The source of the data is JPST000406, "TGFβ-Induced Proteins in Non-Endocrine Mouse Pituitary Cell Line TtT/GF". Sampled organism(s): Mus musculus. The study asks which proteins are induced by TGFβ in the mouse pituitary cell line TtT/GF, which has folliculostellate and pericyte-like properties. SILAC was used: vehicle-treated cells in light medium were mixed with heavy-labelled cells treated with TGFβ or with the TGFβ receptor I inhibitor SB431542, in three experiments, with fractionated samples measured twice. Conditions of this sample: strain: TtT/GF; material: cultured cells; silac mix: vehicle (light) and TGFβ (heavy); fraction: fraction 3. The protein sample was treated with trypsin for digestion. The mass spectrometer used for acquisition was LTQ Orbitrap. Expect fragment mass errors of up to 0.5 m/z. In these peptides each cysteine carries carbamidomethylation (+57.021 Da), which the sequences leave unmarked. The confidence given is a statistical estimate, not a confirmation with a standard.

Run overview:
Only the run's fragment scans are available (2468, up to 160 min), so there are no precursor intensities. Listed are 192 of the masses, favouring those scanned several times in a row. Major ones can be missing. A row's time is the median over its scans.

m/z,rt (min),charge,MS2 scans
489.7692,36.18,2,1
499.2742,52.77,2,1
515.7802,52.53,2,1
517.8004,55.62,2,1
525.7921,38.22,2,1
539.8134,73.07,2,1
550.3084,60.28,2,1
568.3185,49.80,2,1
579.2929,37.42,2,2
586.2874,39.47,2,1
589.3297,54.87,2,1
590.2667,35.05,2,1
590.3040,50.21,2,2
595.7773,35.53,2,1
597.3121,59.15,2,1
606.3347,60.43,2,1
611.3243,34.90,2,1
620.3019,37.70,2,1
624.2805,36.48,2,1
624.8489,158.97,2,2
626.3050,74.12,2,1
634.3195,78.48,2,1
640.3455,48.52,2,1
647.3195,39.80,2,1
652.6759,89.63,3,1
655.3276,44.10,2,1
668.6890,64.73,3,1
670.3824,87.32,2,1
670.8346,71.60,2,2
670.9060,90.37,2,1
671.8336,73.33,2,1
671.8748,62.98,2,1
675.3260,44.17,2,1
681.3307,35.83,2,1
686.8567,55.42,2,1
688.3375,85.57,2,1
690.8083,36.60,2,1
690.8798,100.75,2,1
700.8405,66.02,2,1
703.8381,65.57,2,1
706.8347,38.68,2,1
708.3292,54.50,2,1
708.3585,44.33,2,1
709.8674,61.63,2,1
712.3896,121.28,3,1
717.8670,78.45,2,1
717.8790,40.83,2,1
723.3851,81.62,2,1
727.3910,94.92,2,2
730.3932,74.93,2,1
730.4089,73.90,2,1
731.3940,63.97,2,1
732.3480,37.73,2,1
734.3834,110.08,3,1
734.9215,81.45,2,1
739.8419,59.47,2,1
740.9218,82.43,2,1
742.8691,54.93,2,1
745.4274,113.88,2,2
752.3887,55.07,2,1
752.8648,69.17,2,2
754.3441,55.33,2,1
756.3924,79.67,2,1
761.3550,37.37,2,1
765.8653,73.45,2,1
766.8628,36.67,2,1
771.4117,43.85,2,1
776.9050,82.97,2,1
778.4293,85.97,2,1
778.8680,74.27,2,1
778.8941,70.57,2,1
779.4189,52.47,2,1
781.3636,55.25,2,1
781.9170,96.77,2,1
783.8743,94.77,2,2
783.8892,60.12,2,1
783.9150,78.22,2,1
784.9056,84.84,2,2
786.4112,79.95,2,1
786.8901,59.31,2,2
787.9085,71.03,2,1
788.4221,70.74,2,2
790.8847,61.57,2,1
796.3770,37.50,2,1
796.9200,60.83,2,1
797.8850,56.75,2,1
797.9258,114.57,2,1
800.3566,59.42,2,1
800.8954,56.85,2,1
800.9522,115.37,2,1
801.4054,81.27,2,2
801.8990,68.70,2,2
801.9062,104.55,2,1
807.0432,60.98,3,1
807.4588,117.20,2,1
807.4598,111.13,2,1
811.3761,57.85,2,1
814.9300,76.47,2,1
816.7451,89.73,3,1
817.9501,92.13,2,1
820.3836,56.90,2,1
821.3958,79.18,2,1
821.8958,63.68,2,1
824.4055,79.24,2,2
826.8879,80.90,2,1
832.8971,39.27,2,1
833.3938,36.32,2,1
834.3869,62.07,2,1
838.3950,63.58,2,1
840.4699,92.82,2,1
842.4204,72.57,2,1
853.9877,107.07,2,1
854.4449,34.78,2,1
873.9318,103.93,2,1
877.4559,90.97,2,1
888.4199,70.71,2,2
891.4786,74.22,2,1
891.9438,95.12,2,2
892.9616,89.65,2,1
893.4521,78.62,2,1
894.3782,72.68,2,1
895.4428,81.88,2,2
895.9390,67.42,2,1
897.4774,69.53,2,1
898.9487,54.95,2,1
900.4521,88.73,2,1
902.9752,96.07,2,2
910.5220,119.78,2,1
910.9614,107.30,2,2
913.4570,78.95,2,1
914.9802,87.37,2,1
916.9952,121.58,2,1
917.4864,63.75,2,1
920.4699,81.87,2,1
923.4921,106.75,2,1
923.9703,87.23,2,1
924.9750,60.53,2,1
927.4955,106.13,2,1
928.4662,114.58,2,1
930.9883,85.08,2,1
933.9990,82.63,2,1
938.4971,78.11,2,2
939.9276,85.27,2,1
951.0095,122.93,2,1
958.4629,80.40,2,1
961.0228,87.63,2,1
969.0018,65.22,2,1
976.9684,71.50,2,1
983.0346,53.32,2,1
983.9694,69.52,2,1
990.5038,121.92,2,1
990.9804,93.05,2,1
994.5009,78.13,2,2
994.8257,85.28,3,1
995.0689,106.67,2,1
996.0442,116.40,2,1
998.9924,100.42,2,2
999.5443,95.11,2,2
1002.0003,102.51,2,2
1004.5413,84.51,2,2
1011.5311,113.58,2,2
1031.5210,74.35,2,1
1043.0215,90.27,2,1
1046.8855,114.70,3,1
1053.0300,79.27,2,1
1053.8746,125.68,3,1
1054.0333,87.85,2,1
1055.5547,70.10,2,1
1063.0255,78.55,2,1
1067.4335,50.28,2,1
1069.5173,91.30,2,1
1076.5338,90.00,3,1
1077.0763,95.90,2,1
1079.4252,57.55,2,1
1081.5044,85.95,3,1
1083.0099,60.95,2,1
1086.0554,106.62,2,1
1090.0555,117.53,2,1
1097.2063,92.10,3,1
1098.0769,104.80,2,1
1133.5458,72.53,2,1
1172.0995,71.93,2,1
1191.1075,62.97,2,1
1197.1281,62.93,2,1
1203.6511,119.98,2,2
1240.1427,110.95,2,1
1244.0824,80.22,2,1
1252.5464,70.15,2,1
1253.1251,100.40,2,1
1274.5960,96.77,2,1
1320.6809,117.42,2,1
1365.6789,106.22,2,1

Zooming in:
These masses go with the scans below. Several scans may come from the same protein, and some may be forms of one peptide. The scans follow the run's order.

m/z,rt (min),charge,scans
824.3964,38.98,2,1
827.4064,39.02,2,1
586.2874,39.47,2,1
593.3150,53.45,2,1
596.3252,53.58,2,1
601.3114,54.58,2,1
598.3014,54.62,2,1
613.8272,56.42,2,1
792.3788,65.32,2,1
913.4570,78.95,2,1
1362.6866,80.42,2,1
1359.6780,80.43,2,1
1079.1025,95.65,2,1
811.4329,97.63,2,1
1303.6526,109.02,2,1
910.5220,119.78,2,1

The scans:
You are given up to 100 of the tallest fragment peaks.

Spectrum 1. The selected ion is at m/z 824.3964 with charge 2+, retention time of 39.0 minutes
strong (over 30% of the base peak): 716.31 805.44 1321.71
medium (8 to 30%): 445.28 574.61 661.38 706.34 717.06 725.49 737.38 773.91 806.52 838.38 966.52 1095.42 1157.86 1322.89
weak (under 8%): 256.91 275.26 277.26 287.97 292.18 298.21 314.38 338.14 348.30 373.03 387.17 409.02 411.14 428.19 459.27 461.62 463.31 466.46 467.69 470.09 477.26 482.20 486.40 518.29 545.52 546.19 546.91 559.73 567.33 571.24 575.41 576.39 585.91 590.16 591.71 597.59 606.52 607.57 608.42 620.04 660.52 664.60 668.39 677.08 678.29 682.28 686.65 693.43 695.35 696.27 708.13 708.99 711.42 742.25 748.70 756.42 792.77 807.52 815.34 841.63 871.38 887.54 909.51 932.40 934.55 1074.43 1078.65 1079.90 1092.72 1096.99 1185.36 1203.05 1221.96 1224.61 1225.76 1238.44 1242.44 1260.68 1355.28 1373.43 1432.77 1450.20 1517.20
Suggested sequence: TPQPEEGATYEGIQK (confidence 99%)
Fragment matches: 1321.71 y12, 716.31 y13-H2O²⁺, 966.52 y9, 661.38 y12²⁺, 1095.42 y10, 725.49 y13²⁺, 1322.89 y12 isotope, 773.91 y14²⁺, 737.38 y6, 838.38 y7, 445.28 y4, 574.61 y5, 682.28 b6, 1260.68 b12, 1074.43 b10, 909.51 y8, 1224.61 y11, 275.26 y2, 1242.44 b12-H2O, 575.41 y5 isotope, 1225.76 y11 isotope

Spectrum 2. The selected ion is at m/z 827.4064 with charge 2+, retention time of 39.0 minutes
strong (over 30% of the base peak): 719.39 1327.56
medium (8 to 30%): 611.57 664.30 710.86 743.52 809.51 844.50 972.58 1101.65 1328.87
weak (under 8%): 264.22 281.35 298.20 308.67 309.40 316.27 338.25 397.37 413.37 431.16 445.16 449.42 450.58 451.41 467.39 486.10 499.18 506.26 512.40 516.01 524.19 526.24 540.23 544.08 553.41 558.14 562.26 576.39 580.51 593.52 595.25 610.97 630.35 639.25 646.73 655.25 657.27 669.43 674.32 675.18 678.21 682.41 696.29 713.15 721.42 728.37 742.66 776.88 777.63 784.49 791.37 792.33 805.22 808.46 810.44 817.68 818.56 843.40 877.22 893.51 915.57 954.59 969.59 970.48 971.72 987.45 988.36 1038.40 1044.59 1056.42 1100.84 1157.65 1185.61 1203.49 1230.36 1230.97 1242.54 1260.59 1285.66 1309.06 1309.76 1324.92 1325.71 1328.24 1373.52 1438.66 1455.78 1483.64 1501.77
Compared with scan 1, the neutral mass is about 6.02 Da heavier. Recurring here: scan 1's b6 and b12. Moved by the same mass: scan 1's y2 to 281.35, y4 to 451.41, y5 to 580.51, y6 to 743.52, y7 to 844.50.
Suggested sequence: TPQPEEGATYEGIQK[+6.0201] (confidence 99%)
Fragment matches: 719.39 y13-H2O²⁺, 1327.56 y12, 972.58 y9, 664.30 b6-H2O or y12²⁺, 844.50 y7, 1101.65 y10, 743.52 y6, 451.41 y4, 1438.66 y13-NH3, 1203.49 b11, 915.57 y8, 682.41 b6, 792.33 b8-H2O, 1185.61 b11-H2O, 1309.76 y12-H2O, 580.51 y5, 818.56 precursor-H2O²⁺, 1260.59 b12, 264.22 y2-NH3, 281.35 y2, 1501.77 b14, 810.44 b8, 893.51 b9-H2O, 954.59 y9-H2O, 721.42 b7-H2O, 553.41 b5

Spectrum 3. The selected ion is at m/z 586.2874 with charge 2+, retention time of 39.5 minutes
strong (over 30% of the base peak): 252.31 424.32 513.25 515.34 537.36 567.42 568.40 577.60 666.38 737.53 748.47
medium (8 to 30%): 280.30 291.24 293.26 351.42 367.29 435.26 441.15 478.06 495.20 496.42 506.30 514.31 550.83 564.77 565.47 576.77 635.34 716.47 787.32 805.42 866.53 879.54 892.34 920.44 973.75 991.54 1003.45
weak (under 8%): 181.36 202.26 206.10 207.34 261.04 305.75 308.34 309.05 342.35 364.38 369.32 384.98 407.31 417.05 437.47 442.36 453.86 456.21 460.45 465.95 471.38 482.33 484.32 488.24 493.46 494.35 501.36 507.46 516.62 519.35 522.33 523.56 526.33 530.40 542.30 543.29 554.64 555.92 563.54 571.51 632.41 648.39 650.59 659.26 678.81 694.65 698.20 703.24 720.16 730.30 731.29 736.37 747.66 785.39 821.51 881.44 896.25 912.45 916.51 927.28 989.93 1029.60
Suggested sequence: AAYEAELGDAR[+6.0201] (confidence 99%)
Fragment matches: 424.32 y4, 577.60 precursor-H2O²⁺, 737.53 y7, 748.47 b7, 515.34 y9²⁺, 666.38 y6, 537.36 y5, 252.31 y2, 635.34 b6, 805.42 b8, 866.53 y8, 920.44 b9, 550.83 y10²⁺, 506.30 b5, 367.29 y3, 435.26 b4, 991.54 b10, 507.46 b5 isotope, 519.35 y5-H2O, 1029.60 y9, 488.24 b5-H2O, 648.39 y6-H2O

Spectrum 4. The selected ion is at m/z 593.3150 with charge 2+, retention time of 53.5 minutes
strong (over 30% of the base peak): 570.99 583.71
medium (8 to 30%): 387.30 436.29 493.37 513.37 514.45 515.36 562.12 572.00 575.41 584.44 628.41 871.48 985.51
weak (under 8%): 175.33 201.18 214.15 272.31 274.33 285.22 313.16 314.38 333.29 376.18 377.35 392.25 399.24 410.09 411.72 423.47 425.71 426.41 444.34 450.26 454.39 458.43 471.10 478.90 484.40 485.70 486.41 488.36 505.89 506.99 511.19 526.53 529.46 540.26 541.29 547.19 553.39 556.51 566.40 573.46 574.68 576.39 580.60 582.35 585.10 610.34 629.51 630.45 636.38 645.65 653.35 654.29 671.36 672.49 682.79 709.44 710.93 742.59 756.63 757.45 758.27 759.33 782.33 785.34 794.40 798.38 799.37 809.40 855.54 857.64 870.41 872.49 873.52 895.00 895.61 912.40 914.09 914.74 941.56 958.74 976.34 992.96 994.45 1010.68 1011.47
Suggested sequence: AEAGDNLGALVR (confidence 99%)
Fragment matches: 515.36 y5, 584.44 precursor-H2O²⁺, 985.51 y10, 493.37 y10²⁺, 387.30 y3, 628.41 y6, 742.59 y7, 274.33 y2, 782.33 b9-NH3, 671.36 b7, 857.64 y8, 1011.47 b11, 541.29 b6-NH3, 444.34 b5, 654.29 b7-NH3, 458.43 y4, 629.51 y6 isotope, 799.37 b9, 540.26 b6-H2O, 272.31 b3, 201.18 b2, 912.40 b10, 672.49 b7 isotope

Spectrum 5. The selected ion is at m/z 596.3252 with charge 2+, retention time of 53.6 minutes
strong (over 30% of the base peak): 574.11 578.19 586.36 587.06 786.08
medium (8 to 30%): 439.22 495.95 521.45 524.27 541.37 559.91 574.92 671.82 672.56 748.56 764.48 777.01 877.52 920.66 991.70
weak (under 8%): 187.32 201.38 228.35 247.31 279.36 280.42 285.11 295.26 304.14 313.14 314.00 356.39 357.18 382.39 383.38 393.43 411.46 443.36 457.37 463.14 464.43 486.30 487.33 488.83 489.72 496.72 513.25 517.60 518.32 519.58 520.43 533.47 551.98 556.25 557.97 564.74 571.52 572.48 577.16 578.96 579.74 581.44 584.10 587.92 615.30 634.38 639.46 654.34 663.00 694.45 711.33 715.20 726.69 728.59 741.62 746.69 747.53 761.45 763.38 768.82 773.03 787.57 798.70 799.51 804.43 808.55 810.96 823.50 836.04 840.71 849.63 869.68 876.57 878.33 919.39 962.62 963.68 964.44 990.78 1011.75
Relative to scan 4, the neutral mass is about 6.02 Da heavier. Shifted by that mass: scan 4's y3 to 393.43, y4 to 464.43, y5 to 521.45, y7 to 748.56, y10 to 991.70.
Suggested sequence: AEAGDNLGALVR[+6.0201] (confidence 99%)
Fragment matches: 587.06 precursor-H2O²⁺, 521.45 y5, 991.70 y10, 920.66 y9, 541.37 b6-NH3, 748.56 y7, 654.34 b7-NH3, 393.43 y3, 464.43 y4

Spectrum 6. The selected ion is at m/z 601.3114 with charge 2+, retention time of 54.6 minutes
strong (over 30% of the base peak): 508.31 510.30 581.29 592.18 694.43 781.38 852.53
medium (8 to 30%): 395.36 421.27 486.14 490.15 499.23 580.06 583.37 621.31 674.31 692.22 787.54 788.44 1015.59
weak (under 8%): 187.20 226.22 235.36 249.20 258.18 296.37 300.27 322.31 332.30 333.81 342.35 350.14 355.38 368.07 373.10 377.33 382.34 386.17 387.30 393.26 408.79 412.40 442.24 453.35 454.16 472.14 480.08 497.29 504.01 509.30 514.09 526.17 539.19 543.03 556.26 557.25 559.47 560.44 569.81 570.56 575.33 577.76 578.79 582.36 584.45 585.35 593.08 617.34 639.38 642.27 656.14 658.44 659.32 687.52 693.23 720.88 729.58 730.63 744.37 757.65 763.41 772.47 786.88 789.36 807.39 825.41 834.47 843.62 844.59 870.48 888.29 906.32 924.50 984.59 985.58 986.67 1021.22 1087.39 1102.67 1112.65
Suggested sequence: VSYASLADVDR[+6.0201] (confidence 99%)
Fragment matches: 581.29 y5, 592.18 precursor-H2O²⁺, 781.38 y7, 510.30 y4, 694.43 y6, 852.53 y8, 508.31 b5, 1015.59 y9, 499.23 y9-H2O²⁺, 621.31 b6, 421.27 b4, 674.31 b7-H2O, 395.36 y3, 490.15 b5-H2O, 322.31 a3, 763.41 y7-H2O, 393.26 a4, 1102.67 y10, 350.14 b3, 834.47 y8-H2O, 582.36 y5 isotope, 807.39 b8, 509.30 b5 isotope, 187.20 b2

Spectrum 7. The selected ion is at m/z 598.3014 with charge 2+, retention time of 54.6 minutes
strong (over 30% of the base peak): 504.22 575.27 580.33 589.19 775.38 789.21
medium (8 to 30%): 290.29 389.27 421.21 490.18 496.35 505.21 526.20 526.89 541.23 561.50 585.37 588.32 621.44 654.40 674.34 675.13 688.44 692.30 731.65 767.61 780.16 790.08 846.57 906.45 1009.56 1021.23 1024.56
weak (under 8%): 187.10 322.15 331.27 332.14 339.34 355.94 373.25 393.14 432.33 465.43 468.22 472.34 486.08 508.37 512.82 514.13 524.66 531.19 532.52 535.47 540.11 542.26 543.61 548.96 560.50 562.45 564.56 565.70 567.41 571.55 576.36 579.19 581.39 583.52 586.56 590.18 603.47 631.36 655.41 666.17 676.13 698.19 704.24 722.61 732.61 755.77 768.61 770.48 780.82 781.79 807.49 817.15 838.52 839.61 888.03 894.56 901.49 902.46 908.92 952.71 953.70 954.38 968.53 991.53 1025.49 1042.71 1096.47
Compared with scan 6, this peptide measures about 6.02 Da lighter. Shared peaks include that scan's b2, b4, b5, b6 and b8. Moved by the same mass: that scan's y3 to 389.27, y4 to 504.22, y5 to 575.27, y6 to 688.44, y7 to 775.38.
Suggested sequence: VSYASLADVDR (confidence 99%)
Fragment matches: 575.27 y5, 589.19 precursor-H2O²⁺, 775.38 y7, 504.22 y4, 846.57 y8, 1009.56 y9, 688.44 y6, 674.34 b7-H2O, 692.30 b7, 621.44 b6, 490.18 b5-H2O, 389.27 y3, 290.29 y2, 421.21 b4, 906.45 b9, 332.14 b3-H2O, 807.49 b8, 508.37 b5, 187.10 b2, 991.53 y9-H2O, 322.15 a3, 603.47 b6-H2O, 576.36 y5 isotope

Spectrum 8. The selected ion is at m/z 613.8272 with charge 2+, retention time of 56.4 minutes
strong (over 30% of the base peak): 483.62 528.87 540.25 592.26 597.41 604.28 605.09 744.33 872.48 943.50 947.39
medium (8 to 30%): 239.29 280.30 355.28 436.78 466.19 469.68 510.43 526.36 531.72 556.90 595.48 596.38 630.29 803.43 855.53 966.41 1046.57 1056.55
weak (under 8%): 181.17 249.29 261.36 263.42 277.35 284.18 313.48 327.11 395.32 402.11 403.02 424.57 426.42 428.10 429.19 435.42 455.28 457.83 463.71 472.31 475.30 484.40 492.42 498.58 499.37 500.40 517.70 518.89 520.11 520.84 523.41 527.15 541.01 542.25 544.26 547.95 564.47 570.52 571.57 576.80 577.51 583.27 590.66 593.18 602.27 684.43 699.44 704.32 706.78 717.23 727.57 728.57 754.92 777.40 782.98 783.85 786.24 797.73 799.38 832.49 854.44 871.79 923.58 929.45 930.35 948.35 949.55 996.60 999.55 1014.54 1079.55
Suggested sequence: VAIAQFSDDVR[+6.0201] (confidence 99%)
Fragment matches: 744.33 y6, 943.50 y8, 605.09 precursor-H2O²⁺, 597.41 y5, 872.48 y7, 528.87 y9²⁺, 947.39 b9, 280.30 y2, 1056.55 y9, 855.53 y7-NH3, 466.19 b5-NH3, 510.43 y4, 436.78 y7²⁺, 1046.57 b10, 355.28 b4, 630.29 b6, 395.32 y3, 284.18 b3, 699.44 b7-H2O, 929.45 b9-H2O, 948.35 b9 isotope, 181.17 y1, 854.44 y7-H2O, 832.49 b8

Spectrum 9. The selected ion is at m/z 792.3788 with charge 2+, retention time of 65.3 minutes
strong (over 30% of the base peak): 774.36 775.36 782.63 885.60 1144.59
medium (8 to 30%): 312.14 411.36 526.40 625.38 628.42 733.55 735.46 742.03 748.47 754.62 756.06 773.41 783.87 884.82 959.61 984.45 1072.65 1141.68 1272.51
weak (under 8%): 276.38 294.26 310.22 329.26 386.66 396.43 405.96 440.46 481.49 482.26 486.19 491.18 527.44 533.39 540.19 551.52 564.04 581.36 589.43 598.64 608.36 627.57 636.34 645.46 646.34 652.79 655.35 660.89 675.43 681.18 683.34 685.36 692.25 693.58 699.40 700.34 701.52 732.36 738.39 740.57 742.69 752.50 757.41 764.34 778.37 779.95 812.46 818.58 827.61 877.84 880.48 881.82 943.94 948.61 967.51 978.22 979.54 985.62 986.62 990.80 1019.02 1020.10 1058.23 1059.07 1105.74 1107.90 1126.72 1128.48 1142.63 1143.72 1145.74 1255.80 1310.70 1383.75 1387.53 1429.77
Suggested sequence: TPLQCVMEVDTER[+6.0201] (confidence 99%)
Fragment matches: 1144.59 y9, 885.60 y7, 984.45 y8, 526.40 y4, 411.36 y3, 754.62 y6, 742.03 y12²⁺, 625.38 y5, 312.14 b3, 1272.51 y10, 959.61 b8, 812.46 b7-H2O, 440.46 b4, 1145.74 y9 isotope, 527.44 y4 isotope, 699.40 b6, 608.36 y5-NH3, 985.62 y8 isotope, 310.22 y2, 294.26 b3-H2O, 967.51 y8-NH3

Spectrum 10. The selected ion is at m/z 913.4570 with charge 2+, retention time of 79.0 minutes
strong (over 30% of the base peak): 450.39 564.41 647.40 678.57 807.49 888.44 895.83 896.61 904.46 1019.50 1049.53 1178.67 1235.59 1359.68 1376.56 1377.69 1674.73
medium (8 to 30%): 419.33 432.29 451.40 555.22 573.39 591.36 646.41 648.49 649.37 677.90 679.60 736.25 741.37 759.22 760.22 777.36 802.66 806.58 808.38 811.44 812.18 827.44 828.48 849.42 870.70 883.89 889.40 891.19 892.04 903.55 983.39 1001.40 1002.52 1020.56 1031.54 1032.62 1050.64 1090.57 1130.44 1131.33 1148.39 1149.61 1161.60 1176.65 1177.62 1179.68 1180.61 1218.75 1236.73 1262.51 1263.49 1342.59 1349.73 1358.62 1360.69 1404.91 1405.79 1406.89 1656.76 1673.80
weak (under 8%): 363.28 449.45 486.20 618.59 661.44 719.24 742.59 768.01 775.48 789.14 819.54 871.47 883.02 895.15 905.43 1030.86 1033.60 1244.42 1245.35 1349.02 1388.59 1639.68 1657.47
Suggested sequence: GFSEGLWEIENNPTVK[+6.0201] (confidence 99%)
Fragment matches: 1235.59 y10, 807.49 y7, 1049.53 y9, 450.39 y4, 1376.56 b12, 678.57 y6, 888.44 b8-H2O, 1377.69 b12 isotope, 1019.50 b9, 564.41 y5, 904.46 precursor-H2O²⁺, 1236.73 y10 isotope, 1148.39 b10, 1673.80 b15, 889.40 b8-H2O isotope, 759.22 b7-H2O or y13-H2O²⁺, 777.36 b7, 1050.64 y9 isotope, 1406.89 y12 isotope, 811.44 y14²⁺, 1405.79 y12, 591.36 b6, 1262.51 b11, 1358.62 b12-H2O, 573.39 b6-H2O, 1031.54 y9-H2O, 808.38 y7 isotope, 1001.40 b9-H2O, 1020.56 b9 isotope, 1656.76 b15-NH3, 1130.44 b10-H2O, 451.40 y4 isotope, 1032.62 y9-H2O isotope, 1131.33 b10-H2O isotope, 1263.49 b11 isotope, 432.29 y4-H2O, 1002.52 b9-H2O isotope, 679.60 y6 isotope, 903.55 y8-NH3, 661.44 y6-NH3, 1244.42 b11-H2O, 1245.35 b11-H2O isotope, 768.01 y13²⁺, 618.59 y10²⁺, 1388.59 y12-NH3

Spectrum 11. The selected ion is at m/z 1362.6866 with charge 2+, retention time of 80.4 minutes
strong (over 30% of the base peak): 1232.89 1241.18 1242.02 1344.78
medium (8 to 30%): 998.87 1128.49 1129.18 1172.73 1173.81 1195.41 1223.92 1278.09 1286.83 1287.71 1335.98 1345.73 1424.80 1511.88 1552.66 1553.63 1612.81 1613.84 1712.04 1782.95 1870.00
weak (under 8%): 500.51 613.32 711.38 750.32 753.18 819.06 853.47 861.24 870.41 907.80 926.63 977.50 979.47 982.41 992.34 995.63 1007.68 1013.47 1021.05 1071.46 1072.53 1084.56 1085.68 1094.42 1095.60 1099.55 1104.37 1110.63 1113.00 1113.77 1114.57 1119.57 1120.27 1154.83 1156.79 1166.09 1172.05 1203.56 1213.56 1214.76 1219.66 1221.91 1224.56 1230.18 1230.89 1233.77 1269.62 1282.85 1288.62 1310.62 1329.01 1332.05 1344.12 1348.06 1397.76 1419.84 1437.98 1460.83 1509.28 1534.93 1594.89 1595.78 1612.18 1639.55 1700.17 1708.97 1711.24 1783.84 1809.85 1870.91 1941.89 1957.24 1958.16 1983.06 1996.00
Suggested sequence: IEPELEGSSAVTSHDSSTNGLISFIK[+6.0201] (confidence 99%)
Fragment matches: 1242.02 y24²⁺, 1232.89 y24-H2O²⁺, 1612.81 y15, 1172.73 y11, 1424.80 y13, 1712.04 y16, 1552.66 b15, 1128.49 y22²⁺, 1511.88 y14, 1287.71 y12, 1613.84 y15 isotope, 1286.83 b25²⁺, 1553.63 b15 isotope, 1173.81 y11 isotope, 1870.00 y18, 1782.95 y17, 1084.56 a11, 1007.68 y20²⁺, 1085.68 y10, 613.32 y5, 1594.89 y15-H2O, 1996.00 y20-H2O, 1783.84 y17 isotope, 1870.91 y18 isotope, 1941.89 b19, 1013.47 b10, 995.63 b10-H2O, 1288.62 y12 isotope, 750.32 b7-H2O, 1809.85 b18-H2O, 1213.56 b12, 711.38 b6

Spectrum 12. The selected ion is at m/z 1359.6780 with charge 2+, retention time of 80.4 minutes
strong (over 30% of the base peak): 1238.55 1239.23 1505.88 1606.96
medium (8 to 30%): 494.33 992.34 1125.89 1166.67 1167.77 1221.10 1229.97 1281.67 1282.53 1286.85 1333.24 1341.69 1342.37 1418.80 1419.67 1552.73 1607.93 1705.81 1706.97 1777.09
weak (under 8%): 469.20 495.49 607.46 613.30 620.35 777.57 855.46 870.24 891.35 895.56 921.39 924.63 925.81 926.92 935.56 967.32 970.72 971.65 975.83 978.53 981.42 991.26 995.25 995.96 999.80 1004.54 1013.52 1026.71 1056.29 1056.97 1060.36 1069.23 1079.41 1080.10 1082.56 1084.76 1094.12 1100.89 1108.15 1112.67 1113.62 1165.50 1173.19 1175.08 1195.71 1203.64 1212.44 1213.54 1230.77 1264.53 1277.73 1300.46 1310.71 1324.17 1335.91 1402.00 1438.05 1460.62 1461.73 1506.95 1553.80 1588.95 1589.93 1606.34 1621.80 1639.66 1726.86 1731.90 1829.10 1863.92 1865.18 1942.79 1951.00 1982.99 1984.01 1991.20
Compared with scan 11, the neutral mass is about 6.02 Da lighter. Shared peaks include scan 11's b10, b15 and b25²⁺. Moved by the same mass: that scan's y5 to 607.46, y11 to 1166.67, y12 to 1281.67, y13 to 1418.80, y14 to 1505.88.
Suggested sequence: IEPELEGSSAVTSHDSSTNGLISFIK (confidence 99%)
Fragment matches: 1238.55 y24²⁺, 1606.96 y15, 1505.88 y14, 1166.67 y11, 1229.97 y24-H2O²⁺ or b24²⁺, 1552.73 b15, 1607.93 y15 isotope, 1705.81 y16, 1418.80 y13, 992.34 y9, 1281.67 y12, 1706.97 y16 isotope, 494.33 y4, 1125.89 y22²⁺, 1167.77 y11 isotope, 1777.09 y17, 1282.53 y12 isotope, 1286.85 b25²⁺, 1588.95 y15-H2O, 607.46 y5, 1506.95 y14 isotope, 1863.92 y18, 777.57 y7, 469.20 b4, 1553.80 b15 isotope, 855.46 b8, 1195.71 b12-H2O, 1004.54 y20²⁺, 1639.66 b16, 1013.52 b10, 1951.00 y19, 1726.86 b17, 1112.67 b11, 495.49 y4 isotope, 1621.80 b16-H2O

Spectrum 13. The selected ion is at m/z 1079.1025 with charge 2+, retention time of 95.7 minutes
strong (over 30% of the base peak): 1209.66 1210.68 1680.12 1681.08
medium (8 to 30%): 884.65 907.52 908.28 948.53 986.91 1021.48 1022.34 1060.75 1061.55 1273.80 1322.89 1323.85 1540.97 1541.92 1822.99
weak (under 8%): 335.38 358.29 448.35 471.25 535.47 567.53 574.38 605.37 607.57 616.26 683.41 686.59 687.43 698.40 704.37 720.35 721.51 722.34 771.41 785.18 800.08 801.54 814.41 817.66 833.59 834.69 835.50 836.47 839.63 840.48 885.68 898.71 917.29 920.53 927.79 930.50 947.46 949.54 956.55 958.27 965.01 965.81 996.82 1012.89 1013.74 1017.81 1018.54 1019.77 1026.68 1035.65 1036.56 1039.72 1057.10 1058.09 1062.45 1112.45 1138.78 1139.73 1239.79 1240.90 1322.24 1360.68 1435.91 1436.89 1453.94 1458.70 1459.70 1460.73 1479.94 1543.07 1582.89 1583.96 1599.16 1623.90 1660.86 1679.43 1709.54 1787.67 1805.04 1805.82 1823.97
Suggested sequence: DLDK[+6.0201]PFLLPVESVYSIPGR[+6.0201] (confidence 99%)
Fragment matches: 1209.66 y11, 1680.12 y15, 1210.68 y11 isotope, 1681.08 y15 isotope, 1322.89 y12, 948.53 b8, 907.52 y16²⁺, 1021.48 y18²⁺, 1822.99 b16, 1323.85 y12 isotope, 884.65 y8, 1273.80 b11, 335.38 y3, 1823.97 b16 isotope, 949.54 b8 isotope, 835.50 b7, 1435.91 y13, 1582.89 y14, 605.37 y11²⁺, 930.50 b8-H2O, 535.47 y5, 698.40 y6, 1013.74 y9, 885.68 y8 isotope, 1436.89 y13 isotope, 1805.04 b16-H2O, 836.47 b7 isotope, 1583.96 y14 isotope, 920.53 a8, 1459.70 b13, 1460.73 b13 isotope

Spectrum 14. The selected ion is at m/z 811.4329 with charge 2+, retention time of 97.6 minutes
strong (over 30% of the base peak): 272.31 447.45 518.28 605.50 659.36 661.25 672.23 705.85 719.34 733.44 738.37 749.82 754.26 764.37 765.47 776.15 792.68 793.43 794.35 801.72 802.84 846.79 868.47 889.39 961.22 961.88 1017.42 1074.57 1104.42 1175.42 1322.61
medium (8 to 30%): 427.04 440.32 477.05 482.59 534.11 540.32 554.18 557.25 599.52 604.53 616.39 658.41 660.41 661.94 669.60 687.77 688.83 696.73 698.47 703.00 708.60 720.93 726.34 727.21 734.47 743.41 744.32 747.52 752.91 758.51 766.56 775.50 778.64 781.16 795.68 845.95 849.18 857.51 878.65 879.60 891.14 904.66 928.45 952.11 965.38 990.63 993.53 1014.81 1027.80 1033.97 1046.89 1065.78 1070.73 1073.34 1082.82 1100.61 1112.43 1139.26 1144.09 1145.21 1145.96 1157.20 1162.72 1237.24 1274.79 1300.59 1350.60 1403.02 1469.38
Suggested sequence: ALYEALDLQSAFFK[+6.0201] (confidence 99%)
Fragment matches: 733.44 y6, 1017.42 b9, 1175.42 b11, 889.39 b8, 719.34 y12²⁺, 1074.57 y9, 605.50 y5, 961.22 y8, 518.28 y4, 1322.61 b12, 447.45 y3, 661.25 b6, 1104.42 b10, 776.15 y13²⁺ or b7, 734.47 y6 isotope, 1274.79 y11, 477.05 b4

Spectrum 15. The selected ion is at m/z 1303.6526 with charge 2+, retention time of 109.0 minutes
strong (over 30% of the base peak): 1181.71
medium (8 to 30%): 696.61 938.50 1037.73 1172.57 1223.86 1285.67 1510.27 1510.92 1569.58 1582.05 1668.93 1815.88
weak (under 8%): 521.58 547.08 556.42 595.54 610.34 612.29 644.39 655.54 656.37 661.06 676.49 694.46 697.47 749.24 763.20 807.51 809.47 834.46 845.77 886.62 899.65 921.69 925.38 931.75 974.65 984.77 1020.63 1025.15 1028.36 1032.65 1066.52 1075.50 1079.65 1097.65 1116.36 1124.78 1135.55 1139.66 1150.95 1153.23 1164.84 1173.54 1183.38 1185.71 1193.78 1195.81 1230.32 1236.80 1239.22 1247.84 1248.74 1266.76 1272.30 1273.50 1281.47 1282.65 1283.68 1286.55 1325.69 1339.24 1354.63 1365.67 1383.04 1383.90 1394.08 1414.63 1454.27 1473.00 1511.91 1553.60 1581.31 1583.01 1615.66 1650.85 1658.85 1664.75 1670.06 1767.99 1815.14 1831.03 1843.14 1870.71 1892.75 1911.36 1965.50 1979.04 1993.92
Suggested sequence: MIPASQYFSAGETSVVELTAEELK[+6.0201] (confidence 99%)
Fragment matches: 1181.71 y22²⁺, 1668.93 y16 or b16, 1510.92 y14, 1037.73 y9, 938.50 b8 or y8, 1582.05 y15, 1569.58 b15, 1223.86 y11, 1172.57 y22-H2O²⁺, 696.61 y6, 1815.88 y17, 1282.65 b12, 1979.04 y18, 1511.91 y14 isotope, 809.47 y7, 595.54 y5, 610.34 b6-H2O, 1283.68 b12 isotope, 1079.65 b10-NH3, 1583.01 y15 isotope, 1365.67 b13-H2O, 1135.55 b11-H2O, 1020.63 y9-NH3, 697.47 y6 isotope

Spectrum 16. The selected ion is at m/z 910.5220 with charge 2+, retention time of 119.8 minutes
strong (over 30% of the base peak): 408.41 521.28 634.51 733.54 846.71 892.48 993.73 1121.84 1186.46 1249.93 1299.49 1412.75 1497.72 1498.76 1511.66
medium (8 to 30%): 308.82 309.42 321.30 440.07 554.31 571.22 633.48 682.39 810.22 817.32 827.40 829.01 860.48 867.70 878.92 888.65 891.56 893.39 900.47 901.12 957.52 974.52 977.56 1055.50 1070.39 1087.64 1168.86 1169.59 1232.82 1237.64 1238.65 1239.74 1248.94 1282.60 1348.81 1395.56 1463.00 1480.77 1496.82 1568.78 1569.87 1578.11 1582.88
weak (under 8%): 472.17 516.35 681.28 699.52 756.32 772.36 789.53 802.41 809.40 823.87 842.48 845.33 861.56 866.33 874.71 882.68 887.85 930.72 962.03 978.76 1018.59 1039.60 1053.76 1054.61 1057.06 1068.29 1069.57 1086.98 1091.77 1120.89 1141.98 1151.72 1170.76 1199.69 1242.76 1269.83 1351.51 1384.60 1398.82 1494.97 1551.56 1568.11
Suggested sequence: IEDNVQQFLVLLVAGR[+6.0201] (confidence 99%)
Fragment matches: 1249.93 y11, 634.51 y6, 1511.66 b13, 521.28 y5, 846.71 y8, 993.73 y9, 1121.84 y10, 1186.46 b10, 1412.75 b12, 733.54 y7, 408.41 y4, 1282.60 b11-NH3, 309.42 y3, 957.52 b8-NH3, 571.22 b5, 1582.88 b14, 1169.59 b10-NH3, 1087.64 b9, 1348.81 y12, 682.39 b6-NH3, 1232.82 y11-NH3, 827.40 b7, 1578.11 y14, 810.22 b7-NH3, 554.31 b5-NH3, 974.52 b8, 1463.00 y13, 809.40 b7-H2O, 699.52 b6, 1170.76 b10-NH3 isotope, 472.17 b4, 789.53 y14²⁺, 681.28 b6-H2O, 1494.97 b13-NH3, 1069.57 b9-H2O

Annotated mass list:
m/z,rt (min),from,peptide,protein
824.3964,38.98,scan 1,TPQPEEGATYEGIQK,Aldh1l2
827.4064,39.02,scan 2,TPQPEEGATYEGIQK[+6.0201],Aldh1l2
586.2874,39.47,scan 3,AAYEAELGDAR[+6.0201],Lmna
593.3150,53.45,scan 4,AEAGDNLGALVR,Tufm
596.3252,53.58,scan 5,AEAGDNLGALVR[+6.0201],Tufm
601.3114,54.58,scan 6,VSYASLADVDR[+6.0201],Aldh1l2
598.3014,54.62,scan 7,VSYASLADVDR,Aldh1l2
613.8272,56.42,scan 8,VAIAQFSDDVR[+6.0201],Col6a3
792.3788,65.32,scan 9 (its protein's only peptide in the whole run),TPLQCVMEVDTER[+6.0201],Abcf2 (rests on one peptide)
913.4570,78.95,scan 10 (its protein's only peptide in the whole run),GFSEGLWEIENNPTVK[+6.0201],Hdgf (rests on one peptide)
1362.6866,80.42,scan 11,IEPELEGSSAVTSHDSSTNGLISFIK[+6.0201],Gpi
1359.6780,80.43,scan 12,IEPELEGSSAVTSHDSSTNGLISFIK,Gpi
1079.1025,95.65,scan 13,DLDK[+6.0201]PFLLPVESVYSIPGR[+6.0201],Tufm
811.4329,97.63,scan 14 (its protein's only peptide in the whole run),ALYEALDLQSAFFK[+6.0201],Fdps (rests on one peptide)
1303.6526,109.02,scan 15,MIPASQYFSAGETSVVELTAEELK[+6.0201],Aldh1l2
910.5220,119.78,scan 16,IEDNVQQFLVLLVAGR[+6.0201],Col6a3

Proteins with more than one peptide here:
- Scans 1, 2, 6, 7 and 15: 3 peptides of Mitochondrial 10-formyltetrahydrofolate dehydrogenase (Aldh1l2, Q8K009). These scans cover residues 213-227, 320-343 and 474-484 of its 923 residues.
- Scans 4, 5 and 13: 2 peptides of Elongation factor Tu, mitochondrial (Tufm, Q8BFR5). These scans cover residues 253-271 and 316-327 of its 452 residues.
- Scans 8 and 16: 2 peptides of Collagen alpha-3(VI) chain (Col6a3, E9PWQ3). These scans cover residues 874-884 and 935-950 of its 3284 residues.